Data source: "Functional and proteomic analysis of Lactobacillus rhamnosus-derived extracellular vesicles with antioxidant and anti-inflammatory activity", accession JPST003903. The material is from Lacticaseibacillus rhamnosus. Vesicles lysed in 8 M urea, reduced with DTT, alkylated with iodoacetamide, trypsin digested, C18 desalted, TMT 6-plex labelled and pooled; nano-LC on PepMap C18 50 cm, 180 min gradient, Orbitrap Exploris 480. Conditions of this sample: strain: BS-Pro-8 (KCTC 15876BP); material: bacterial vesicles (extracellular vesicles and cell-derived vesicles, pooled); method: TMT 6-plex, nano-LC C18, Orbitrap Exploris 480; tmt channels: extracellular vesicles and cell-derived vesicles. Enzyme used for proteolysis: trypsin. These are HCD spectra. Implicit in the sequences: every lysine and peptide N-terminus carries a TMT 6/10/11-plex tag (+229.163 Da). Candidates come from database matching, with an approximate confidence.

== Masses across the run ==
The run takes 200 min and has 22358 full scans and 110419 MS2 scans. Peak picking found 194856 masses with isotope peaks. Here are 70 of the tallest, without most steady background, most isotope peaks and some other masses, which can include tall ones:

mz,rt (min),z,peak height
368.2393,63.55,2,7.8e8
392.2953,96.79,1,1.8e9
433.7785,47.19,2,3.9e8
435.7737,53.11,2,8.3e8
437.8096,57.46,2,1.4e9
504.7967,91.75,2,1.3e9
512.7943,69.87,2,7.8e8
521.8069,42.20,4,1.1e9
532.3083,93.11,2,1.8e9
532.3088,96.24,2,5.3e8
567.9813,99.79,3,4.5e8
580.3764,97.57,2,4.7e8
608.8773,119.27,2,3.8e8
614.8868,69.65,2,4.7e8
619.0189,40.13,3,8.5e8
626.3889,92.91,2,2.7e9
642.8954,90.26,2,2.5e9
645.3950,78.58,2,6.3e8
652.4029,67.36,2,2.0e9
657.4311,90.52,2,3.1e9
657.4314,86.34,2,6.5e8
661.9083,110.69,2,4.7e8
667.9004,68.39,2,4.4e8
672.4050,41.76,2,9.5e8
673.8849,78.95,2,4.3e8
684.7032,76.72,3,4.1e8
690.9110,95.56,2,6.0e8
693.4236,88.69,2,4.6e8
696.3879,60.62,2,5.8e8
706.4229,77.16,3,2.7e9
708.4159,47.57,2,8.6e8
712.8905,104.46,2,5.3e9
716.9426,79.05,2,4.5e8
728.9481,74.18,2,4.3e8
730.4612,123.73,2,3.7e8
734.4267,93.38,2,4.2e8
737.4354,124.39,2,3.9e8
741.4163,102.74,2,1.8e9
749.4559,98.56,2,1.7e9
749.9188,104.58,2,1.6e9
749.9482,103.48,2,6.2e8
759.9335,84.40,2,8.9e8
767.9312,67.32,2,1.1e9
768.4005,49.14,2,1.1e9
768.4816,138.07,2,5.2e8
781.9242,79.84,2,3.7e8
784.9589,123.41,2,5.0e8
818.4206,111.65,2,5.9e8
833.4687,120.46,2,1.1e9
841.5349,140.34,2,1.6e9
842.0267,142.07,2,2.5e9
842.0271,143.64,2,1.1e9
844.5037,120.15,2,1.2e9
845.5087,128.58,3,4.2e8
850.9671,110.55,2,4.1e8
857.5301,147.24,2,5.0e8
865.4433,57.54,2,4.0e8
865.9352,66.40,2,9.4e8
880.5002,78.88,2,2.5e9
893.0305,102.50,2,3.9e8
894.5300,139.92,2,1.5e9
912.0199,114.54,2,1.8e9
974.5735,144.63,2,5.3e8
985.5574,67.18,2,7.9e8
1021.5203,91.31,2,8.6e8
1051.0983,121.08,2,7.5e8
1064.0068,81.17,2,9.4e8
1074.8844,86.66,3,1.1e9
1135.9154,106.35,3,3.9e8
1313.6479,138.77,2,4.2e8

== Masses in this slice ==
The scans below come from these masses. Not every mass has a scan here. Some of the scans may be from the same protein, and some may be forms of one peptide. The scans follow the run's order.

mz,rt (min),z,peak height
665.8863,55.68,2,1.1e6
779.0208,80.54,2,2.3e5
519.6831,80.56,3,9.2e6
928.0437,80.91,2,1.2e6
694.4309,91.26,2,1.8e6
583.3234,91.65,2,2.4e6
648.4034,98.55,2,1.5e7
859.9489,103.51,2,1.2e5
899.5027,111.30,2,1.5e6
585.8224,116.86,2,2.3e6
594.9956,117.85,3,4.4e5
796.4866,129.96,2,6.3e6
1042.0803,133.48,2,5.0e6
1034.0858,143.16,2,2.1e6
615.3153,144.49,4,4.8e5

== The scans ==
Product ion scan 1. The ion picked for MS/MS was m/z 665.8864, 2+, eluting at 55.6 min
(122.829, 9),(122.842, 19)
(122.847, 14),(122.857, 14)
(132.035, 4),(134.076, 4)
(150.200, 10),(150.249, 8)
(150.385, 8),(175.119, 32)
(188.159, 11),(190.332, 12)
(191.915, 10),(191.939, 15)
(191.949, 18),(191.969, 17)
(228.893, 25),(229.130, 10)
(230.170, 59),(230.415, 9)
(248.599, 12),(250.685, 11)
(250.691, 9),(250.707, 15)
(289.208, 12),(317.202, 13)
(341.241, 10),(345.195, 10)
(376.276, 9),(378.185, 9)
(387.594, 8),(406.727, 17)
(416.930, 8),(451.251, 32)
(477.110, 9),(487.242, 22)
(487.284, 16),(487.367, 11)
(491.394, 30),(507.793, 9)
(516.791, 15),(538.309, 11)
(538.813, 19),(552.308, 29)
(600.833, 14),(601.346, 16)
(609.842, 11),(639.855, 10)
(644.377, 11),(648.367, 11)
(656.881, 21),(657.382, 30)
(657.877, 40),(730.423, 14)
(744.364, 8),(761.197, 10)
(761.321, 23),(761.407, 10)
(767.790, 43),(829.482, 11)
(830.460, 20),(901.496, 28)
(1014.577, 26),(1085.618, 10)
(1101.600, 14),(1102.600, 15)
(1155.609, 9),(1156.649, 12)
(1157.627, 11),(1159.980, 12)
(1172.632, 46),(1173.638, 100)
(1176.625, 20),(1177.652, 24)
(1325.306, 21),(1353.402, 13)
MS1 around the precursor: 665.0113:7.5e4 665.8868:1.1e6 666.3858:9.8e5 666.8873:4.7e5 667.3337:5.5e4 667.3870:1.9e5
Best hit: SGQVTQALAAR (confident)
Protein: CYTH domain-containing protein (CYJ91_04870, A0A249DBW7)
Marked peaks:
175.119: y1
229.130: y2-NH3
230.170: whole tag
289.208: a1
317.202: b1
507.793: y10 2+
601.346: b4
656.881: prec-H2O 2+
657.382: prec-NH3 2+
730.423: y7
829.482: y8
830.460: b6
901.496: b7
1014.577: b8
1085.618: b9
1156.649: b10

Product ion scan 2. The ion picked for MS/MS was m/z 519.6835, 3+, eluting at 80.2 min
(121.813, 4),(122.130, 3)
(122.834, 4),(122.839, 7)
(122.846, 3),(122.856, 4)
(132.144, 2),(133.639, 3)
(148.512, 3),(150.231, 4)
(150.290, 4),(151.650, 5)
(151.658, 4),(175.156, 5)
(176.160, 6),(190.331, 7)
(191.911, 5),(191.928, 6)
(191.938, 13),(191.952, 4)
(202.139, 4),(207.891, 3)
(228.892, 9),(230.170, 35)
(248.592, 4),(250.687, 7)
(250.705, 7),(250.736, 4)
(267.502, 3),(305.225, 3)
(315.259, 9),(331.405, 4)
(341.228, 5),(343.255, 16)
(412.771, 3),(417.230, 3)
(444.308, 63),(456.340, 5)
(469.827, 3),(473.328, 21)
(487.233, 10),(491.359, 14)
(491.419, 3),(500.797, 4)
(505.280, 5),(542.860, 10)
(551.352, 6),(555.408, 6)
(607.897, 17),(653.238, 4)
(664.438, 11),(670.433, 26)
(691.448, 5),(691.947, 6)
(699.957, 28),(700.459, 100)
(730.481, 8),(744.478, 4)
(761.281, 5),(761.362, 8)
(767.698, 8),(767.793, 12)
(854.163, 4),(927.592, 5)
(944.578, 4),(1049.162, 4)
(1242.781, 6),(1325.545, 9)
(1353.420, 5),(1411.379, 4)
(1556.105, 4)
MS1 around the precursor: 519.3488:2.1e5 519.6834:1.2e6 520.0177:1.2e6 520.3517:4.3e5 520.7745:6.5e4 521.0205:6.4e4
Best hit: ILVDGKPK (confident)
Protein: Large ribosomal subunit protein bL28 (rpmB, A0A0E3D3V5)
Marked peaks:
230.170: whole tag
315.259: a1
343.255: b1
444.308: y4 2+
456.340: b2
473.328: y2
542.860: b6 2+
551.352: y6 2+
555.408: b3
607.897: y7 2+
670.433: b4

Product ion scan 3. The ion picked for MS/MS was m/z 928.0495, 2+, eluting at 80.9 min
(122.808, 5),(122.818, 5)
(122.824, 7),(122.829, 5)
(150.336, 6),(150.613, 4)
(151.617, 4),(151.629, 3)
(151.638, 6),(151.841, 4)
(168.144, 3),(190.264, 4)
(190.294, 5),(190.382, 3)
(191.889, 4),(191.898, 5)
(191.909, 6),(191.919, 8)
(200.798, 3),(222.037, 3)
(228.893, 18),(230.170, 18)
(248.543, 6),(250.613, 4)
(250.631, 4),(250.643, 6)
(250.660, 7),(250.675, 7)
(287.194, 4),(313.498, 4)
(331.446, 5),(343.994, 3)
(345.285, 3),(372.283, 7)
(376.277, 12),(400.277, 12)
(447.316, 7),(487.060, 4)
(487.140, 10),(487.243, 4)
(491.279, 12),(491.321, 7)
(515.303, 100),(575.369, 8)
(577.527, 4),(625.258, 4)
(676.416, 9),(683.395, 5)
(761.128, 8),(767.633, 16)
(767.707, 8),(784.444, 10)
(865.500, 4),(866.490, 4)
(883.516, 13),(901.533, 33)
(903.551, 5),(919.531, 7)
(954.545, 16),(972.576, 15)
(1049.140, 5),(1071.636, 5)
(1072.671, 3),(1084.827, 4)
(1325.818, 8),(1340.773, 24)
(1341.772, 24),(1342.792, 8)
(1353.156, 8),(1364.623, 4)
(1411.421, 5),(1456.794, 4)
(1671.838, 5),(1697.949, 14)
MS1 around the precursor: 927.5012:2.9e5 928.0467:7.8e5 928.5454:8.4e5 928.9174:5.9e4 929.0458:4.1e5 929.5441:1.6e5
Best hit: GIDPATVAPQTQAK (fairly confident)
Protein: CYTH domain-containing protein (CYJ91_04870, A0A249DBW7)
Marked peaks:
230.170: whole tag
287.194: b1
372.283: a2
376.277: y1
400.277: b2
447.316: y2
515.303: b3
575.369: y3
676.416: y4
683.395: b5
784.444: b6
865.500: b7-H2O
883.516: b7
901.533: y6
919.531: prec-NH3 2+
954.545: b8
972.576: y7
1071.636: y8
1340.773: y11
1341.772: y11 M+1

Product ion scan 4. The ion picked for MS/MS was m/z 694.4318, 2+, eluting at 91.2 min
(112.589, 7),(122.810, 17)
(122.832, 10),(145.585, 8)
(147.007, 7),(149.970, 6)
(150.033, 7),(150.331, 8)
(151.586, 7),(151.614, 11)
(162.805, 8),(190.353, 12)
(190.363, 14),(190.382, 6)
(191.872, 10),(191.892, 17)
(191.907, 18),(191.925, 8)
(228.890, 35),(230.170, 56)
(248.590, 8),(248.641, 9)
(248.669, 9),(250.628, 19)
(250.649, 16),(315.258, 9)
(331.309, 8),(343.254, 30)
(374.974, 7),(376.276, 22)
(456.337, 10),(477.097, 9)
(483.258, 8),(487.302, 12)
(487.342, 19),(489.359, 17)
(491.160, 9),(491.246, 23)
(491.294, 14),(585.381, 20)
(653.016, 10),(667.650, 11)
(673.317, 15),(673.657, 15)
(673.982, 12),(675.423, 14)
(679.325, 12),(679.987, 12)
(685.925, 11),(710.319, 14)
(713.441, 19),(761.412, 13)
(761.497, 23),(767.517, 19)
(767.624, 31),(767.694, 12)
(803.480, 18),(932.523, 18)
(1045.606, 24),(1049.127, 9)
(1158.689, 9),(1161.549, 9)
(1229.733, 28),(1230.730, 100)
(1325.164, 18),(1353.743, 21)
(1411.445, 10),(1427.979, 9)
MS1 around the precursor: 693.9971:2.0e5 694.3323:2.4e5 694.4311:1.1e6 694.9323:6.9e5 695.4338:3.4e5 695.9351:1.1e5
Best hit: LIEQGELK (confident)
Protein: CYTH domain-containing protein (CYJ91_04870, A0A249DBW7)
Marked peaks:
230.170: whole tag
315.258: a1
343.254: b1
376.276: y1
456.337: b2
489.359: y2
585.381: b3
675.423: y4
685.925: prec-NH3 2+
713.441: b4
803.480: y5
932.523: y6
1045.606: y7

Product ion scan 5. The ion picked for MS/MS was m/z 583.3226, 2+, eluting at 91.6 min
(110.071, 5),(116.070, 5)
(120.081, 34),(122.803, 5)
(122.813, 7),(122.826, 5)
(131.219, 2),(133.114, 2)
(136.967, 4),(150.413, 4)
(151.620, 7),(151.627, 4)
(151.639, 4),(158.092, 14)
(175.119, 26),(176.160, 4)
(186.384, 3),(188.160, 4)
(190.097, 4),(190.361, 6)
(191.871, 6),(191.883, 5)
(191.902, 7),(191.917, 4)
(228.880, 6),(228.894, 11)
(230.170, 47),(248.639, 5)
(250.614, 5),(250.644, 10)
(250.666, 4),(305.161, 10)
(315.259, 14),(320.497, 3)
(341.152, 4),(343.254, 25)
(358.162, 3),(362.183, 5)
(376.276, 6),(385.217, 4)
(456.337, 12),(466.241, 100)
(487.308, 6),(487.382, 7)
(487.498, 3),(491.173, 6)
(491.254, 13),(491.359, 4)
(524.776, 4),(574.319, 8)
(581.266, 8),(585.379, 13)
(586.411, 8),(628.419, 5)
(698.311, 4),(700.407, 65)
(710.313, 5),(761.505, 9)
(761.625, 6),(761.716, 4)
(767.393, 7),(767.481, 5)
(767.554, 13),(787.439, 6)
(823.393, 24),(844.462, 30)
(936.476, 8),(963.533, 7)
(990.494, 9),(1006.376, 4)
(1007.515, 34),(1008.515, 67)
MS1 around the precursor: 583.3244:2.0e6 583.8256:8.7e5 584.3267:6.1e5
Best hit: ILEDSGFR (confident)
Protein: CBS domain-containing protein (BWR10_12160, A0A0E3CM08)
Marked peaks:
120.081: immonium F
158.092: y1-NH3
175.119: y1
230.170: whole tag
305.161: y2-NH3
315.259: a1
343.254: b1
358.162: int LED
362.183: y3-NH3
456.337: b2
466.241: y4
574.319: prec-H2O 2+
581.266: y5
585.379: b3
700.407: b4
710.313: y6
787.439: b5
823.393: y7
844.462: b6

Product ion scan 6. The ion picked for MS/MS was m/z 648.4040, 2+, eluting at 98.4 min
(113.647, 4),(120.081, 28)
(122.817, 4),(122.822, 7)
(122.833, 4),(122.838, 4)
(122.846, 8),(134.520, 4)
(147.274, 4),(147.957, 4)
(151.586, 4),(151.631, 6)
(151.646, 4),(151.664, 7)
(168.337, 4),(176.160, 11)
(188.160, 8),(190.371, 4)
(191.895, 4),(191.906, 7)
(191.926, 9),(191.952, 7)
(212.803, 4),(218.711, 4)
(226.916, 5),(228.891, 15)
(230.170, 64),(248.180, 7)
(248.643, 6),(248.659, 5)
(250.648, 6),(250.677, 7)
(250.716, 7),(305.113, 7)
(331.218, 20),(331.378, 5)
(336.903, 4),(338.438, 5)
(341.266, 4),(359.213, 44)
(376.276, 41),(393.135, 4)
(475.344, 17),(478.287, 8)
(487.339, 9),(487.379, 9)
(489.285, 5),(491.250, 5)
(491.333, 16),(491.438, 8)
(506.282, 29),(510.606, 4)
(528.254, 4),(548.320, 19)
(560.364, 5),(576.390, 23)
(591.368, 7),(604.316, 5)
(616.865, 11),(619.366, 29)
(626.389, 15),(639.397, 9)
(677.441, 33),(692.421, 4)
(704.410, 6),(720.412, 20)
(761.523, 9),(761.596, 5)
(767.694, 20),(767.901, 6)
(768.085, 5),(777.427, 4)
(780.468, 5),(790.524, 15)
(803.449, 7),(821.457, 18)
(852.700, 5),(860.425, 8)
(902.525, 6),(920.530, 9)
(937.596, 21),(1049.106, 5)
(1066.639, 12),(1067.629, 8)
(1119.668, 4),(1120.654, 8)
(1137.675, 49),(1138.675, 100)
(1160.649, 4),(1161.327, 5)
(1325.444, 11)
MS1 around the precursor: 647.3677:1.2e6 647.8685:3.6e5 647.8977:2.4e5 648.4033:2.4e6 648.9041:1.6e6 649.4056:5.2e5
Best hit: EFLTTVK (confident)
Protein: CBS domain-containing protein (BWR10_12160, A0A0E3CM08)
Marked peaks:
120.081: immonium F
230.170: whole tag
331.218: a1
359.213: b1
376.276: y1
475.344: y2
478.287: a2
506.282: b2
576.390: y3
591.368: a3
619.366: b3
639.397: prec-H2O 2+
677.441: y4
692.421: a4
720.412: b4
790.524: y5
803.449: b5-H2O
821.457: b5
902.525: b6-H2O
920.530: b6
937.596: y6

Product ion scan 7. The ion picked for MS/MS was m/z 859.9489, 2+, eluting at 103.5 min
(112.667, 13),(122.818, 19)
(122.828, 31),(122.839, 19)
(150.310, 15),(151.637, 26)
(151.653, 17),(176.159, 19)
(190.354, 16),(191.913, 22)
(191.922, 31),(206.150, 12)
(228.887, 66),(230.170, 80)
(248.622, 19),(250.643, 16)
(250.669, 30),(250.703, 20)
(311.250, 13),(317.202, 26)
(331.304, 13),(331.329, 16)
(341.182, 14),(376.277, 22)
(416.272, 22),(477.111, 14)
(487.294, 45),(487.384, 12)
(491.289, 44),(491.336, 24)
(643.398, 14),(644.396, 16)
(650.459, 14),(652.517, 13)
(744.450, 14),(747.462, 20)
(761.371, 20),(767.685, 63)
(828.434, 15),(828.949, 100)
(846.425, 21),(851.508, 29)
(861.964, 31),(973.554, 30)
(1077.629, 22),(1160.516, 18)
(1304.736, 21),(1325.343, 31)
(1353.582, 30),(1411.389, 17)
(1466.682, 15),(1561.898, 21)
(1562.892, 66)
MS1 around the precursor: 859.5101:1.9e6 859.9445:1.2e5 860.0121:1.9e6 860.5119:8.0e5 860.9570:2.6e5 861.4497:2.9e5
Best hit: no peptide assigned

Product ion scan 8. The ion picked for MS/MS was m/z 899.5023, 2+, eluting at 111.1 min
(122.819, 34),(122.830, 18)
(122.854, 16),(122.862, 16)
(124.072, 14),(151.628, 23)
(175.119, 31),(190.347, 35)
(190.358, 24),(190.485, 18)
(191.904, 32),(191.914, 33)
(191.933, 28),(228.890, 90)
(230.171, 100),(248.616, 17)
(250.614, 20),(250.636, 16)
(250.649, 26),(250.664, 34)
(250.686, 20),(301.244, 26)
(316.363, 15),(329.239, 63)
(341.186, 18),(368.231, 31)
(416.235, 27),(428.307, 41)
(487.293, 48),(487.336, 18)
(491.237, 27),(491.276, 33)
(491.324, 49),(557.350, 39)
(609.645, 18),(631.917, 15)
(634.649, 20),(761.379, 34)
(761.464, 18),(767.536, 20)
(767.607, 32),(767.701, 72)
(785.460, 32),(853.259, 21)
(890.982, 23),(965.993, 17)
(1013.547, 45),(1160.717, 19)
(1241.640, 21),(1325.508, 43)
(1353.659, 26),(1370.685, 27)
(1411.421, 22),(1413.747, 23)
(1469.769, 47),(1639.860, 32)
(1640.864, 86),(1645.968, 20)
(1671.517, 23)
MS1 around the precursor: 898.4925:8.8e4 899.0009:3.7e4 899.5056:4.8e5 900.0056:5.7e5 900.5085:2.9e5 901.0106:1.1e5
Best hit: VVEIDDLQSGQPLR (fairly confident)
Protein: CBS domain-containing protein (BWR10_12160, A0A0E3CM08)
Marked peaks:
175.119: y1
230.171: whole tag
301.244: a1
329.239: b1
368.231: y3-NH3
428.307: b2
557.350: b3
785.460: b5
890.982: prec-NH3 2+
1013.547: y9
1241.640: y11
1353.659: y12-NH3
1370.685: y12
1413.747: b11
1469.769: y13

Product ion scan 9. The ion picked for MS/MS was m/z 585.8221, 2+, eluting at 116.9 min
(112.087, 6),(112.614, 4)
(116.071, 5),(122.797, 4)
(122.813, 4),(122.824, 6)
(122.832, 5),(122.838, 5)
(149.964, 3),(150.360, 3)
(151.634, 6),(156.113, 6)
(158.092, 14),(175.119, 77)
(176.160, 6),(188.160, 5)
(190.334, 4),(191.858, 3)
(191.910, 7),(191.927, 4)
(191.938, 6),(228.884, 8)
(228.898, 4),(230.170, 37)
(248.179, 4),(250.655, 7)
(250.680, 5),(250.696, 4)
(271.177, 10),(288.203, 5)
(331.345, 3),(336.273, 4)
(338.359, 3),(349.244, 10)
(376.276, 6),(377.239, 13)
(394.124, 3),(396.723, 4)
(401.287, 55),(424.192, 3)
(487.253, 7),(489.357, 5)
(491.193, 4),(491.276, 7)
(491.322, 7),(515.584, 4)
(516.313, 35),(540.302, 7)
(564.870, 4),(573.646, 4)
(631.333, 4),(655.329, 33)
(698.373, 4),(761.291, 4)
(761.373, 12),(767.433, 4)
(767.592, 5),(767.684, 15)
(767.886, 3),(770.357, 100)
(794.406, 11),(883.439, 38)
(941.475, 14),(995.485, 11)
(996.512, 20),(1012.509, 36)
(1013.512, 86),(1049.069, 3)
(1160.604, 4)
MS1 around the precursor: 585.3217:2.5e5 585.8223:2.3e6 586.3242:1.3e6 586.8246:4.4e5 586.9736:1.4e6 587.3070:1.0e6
Best hit: FYDDLLR (confident)
Protein: CYTH domain-containing protein (CYJ91_04870, A0A249DBW7)
Marked peaks:
112.087: immonium R-NH3
158.092: y1-NH3
175.119: y1
230.170: whole tag
271.177: y2-NH3
288.203: y2
349.244: a1
377.239: b1
394.124: int YDD
401.287: y3
516.313: y4
540.302: b2
655.329: b3
770.357: b4
794.406: y6
883.439: b5

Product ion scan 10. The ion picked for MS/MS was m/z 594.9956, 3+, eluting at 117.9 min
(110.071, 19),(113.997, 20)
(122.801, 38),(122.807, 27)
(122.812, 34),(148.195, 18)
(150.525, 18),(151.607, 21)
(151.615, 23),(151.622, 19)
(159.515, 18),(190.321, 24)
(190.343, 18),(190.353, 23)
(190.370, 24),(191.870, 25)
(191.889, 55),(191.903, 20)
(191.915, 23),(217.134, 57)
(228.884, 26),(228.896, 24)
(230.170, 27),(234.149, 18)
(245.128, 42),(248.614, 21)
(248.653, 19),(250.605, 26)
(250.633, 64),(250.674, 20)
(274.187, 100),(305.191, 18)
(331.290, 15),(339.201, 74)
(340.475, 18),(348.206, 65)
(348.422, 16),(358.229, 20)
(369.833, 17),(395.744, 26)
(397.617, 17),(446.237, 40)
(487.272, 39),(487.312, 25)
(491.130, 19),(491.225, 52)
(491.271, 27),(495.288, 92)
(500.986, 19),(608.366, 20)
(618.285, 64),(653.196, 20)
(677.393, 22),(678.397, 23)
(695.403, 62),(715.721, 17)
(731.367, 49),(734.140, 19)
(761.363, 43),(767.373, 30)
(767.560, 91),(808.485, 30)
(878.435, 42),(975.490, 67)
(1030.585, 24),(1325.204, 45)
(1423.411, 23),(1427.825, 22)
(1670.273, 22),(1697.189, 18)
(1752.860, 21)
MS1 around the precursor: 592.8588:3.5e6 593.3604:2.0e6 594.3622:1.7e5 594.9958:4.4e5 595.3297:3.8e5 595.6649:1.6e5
Best hit: no reliable match

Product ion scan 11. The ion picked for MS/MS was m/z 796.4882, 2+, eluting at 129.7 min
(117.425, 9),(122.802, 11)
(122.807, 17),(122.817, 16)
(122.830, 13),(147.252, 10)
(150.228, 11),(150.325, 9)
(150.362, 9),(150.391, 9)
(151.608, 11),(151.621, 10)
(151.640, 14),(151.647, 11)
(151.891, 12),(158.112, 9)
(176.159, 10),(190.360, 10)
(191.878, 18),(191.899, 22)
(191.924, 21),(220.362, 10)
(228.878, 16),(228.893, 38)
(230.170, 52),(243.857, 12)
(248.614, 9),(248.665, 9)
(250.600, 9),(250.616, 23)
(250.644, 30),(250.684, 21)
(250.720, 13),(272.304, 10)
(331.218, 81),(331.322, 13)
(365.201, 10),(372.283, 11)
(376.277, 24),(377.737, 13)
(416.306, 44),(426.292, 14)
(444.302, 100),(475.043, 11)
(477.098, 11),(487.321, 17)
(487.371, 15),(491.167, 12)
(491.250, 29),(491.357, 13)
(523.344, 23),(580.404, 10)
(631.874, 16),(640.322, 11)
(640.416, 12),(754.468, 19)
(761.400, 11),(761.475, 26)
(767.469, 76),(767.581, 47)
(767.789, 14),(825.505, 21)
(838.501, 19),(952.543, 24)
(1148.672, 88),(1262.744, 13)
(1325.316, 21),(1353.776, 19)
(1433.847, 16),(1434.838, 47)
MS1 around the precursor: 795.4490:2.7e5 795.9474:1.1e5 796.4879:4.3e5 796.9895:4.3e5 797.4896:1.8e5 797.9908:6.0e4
Best hit: TIPVNAPFFK (confident)
Protein: CBS domain-containing protein (BWR10_12160, A0A0E3CM08)
Marked peaks:
230.170: whole tag
331.218: b1
376.277: y1
416.306: a2
426.292: b2-H2O
444.302: b2
523.344: y2
640.416: b4
754.468: b5
767.469: y4
825.505: b6
838.501: y5
952.543: y6
1148.672: y8

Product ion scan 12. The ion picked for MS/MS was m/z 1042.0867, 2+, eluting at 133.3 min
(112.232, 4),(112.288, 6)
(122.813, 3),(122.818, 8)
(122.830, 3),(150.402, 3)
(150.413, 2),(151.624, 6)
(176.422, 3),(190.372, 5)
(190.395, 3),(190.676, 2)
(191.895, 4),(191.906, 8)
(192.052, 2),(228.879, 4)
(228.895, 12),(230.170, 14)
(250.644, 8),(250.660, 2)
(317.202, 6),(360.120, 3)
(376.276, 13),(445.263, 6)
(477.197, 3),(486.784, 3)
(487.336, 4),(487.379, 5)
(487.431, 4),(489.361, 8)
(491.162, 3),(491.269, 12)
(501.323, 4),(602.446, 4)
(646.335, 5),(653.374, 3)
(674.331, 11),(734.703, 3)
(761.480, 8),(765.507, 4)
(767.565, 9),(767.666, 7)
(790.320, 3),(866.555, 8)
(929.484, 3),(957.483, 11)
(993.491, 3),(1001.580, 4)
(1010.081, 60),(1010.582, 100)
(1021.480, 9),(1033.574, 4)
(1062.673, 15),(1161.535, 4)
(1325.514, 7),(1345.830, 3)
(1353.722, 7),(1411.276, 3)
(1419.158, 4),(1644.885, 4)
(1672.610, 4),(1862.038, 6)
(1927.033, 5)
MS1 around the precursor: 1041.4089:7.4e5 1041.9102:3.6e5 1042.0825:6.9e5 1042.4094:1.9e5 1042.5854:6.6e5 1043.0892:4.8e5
Best hit: SQGGDM[Oxidation]SLPVTYLLK (confident)
Protein: CBS domain-containing protein (BWR10_12160, A0A0E3CM08)
Marked peaks:
230.170: whole tag
317.202: b1
376.276: y1
445.263: b2
489.361: y2
602.446: y3
646.335: a5
674.331: b5
765.507: y4
866.555: y5
957.483: b8-CH4SO
993.491: a8
1010.081: prec-CH4SO 2+
1010.582: prec-CH4SO 2+ M+1
1021.480: b8
1033.574: prec-NH3 2+
1062.673: y7
1345.830: y10-CH4SO

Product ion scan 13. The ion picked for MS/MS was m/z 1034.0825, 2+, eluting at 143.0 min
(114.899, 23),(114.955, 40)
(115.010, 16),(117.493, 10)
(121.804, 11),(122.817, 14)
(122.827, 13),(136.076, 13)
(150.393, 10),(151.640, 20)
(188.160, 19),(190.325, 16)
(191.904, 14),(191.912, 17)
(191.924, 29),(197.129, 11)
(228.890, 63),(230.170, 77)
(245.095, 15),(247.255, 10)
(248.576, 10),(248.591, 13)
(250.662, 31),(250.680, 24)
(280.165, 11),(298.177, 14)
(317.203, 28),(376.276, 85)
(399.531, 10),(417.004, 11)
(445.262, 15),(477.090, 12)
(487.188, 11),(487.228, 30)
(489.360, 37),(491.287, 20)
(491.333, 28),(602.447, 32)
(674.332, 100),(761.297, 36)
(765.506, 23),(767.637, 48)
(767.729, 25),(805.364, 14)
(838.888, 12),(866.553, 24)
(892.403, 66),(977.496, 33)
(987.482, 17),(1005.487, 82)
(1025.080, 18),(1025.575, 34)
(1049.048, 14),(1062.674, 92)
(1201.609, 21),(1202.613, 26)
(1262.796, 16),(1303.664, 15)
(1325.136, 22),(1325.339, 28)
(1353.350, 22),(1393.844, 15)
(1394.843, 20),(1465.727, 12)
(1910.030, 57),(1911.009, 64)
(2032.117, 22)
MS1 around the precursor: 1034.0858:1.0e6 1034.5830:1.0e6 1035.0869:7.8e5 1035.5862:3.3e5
Against scan 12, this peptide measures about 16.01 Da lighter. Shared peaks include scan 12's b2, b5, y1, y2, y3, y4, y5 and y7. Moved by the same mass: scan 12's b8 to 1005.487.
Best hit: SQGGDMSLPVTYLLK (confident)
Protein: CBS domain-containing protein (BWR10_12160, A0A0E3CM08)
Marked peaks:
136.076: immonium Y
197.129: int PV
230.170: whole tag
280.165: int SLP-H2O
298.177: int SLP
317.203: b1
376.276: y1
445.262: b2
489.360: y2
491.287: int TYLL
602.447: y3
674.332: b5
765.506: y4
805.364: b6
866.553: y5
892.403: b7
977.496: a8
987.482: b8-H2O
1005.487: b8
1025.080: prec-H2O 2+
1025.575: prec-NH3 2+
1062.674: y7
1201.609: b10
1202.613: b10 M+1
1262.796: y9
1393.844: y10
1394.843: y10 M+1
1465.727: b12

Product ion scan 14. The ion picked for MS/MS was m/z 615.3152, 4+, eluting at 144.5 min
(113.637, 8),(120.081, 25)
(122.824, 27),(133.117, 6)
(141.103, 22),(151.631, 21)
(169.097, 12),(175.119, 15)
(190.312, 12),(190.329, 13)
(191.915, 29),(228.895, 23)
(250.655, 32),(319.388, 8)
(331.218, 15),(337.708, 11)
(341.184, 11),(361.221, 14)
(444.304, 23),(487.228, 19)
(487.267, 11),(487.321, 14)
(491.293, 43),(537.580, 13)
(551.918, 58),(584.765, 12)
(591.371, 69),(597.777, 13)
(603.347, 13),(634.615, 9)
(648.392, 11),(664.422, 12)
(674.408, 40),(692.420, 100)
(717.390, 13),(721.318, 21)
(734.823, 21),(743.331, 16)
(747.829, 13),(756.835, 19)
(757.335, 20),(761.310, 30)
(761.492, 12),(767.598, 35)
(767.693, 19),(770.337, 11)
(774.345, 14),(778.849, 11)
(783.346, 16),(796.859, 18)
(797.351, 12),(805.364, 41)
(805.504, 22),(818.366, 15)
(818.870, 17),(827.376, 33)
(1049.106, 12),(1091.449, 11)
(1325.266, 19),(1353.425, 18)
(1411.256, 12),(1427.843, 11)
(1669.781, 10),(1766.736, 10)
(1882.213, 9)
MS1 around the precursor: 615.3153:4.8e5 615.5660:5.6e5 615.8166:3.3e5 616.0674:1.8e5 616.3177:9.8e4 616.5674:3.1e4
Best hit: TLFTLPAGTDENTLNEIVSR + a calcium ion in place of two protons (+37.947 Da) (site open) (fairly confident)
Protein: CBS domain-containing protein (BWR10_12160, A0A0E3CM08)
Marked peaks:
120.081: immonium F
175.119: y1
331.218: b1
361.221: y3
444.304: b2
591.371: b3
603.347: y5
664.422: a4
674.408: b4-H2O
692.420: b4
717.390: y6
734.823: y13-NH3 2+
743.331: y13 2+
770.337: y14-NH3 2+
778.849: y14 2+
805.504: b5
818.366: y15-H2O 2+
818.870: y15-NH3 2+
827.376: y15 2+

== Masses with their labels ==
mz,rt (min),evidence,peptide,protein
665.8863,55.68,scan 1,SGQVTQALAAR,CYTH domain-containing protein (A0A249DBW7)
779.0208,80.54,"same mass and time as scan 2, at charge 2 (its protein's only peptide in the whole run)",ILVDGKPK,rpmB (rests on one peptide)
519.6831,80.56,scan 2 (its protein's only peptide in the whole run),ILVDGKPK,rpmB (rests on one peptide)
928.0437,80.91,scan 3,GIDPATVAPQTQAK,CYTH domain-containing protein (A0A249DBW7)
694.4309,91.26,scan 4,LIEQGELK,CYTH domain-containing protein (A0A249DBW7)
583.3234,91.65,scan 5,ILEDSGFR,CBS domain-containing protein (A0A0E3CM08)
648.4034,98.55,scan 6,EFLTTVK,CBS domain-containing protein (A0A0E3CM08)
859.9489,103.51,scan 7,unassigned,-
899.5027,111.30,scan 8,VVEIDDLQSGQPLR,CBS domain-containing protein (A0A0E3CM08)
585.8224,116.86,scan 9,FYDDLLR,CYTH domain-containing protein (A0A249DBW7)
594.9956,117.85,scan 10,unassigned,-
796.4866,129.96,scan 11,TIPVNAPFFK,CBS domain-containing protein (A0A0E3CM08)
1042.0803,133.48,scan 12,SQGGDM[Oxidation]SLPVTYLLK,CBS domain-containing protein (A0A0E3CM08)
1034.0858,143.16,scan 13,SQGGDMSLPVTYLLK,CBS domain-containing protein (A0A0E3CM08)
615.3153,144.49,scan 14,"TLFTLPAGTDENTLNEIVSR plus a calcium ion in place of two protons (+37.947 Da), site not determined",CBS domain-containing protein (A0A0E3CM08)

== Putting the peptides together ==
- Scans 1, 3, 4 and 9: 4 peptides of CYTH domain-containing protein (CYJ91_04870, A0A249DBW7). These scans cover residues 91-123 and 165-171 of its 197 residues.
- Scans 5, 6, 8, 11, 12, 13 and 14: 6 peptides of CBS domain-containing protein (BWR10_12160, A0A0E3CM08). These scans cover residues 11-17, 28-35, 61-75, 80-89, 176-195 and 203-216 of its 221 residues.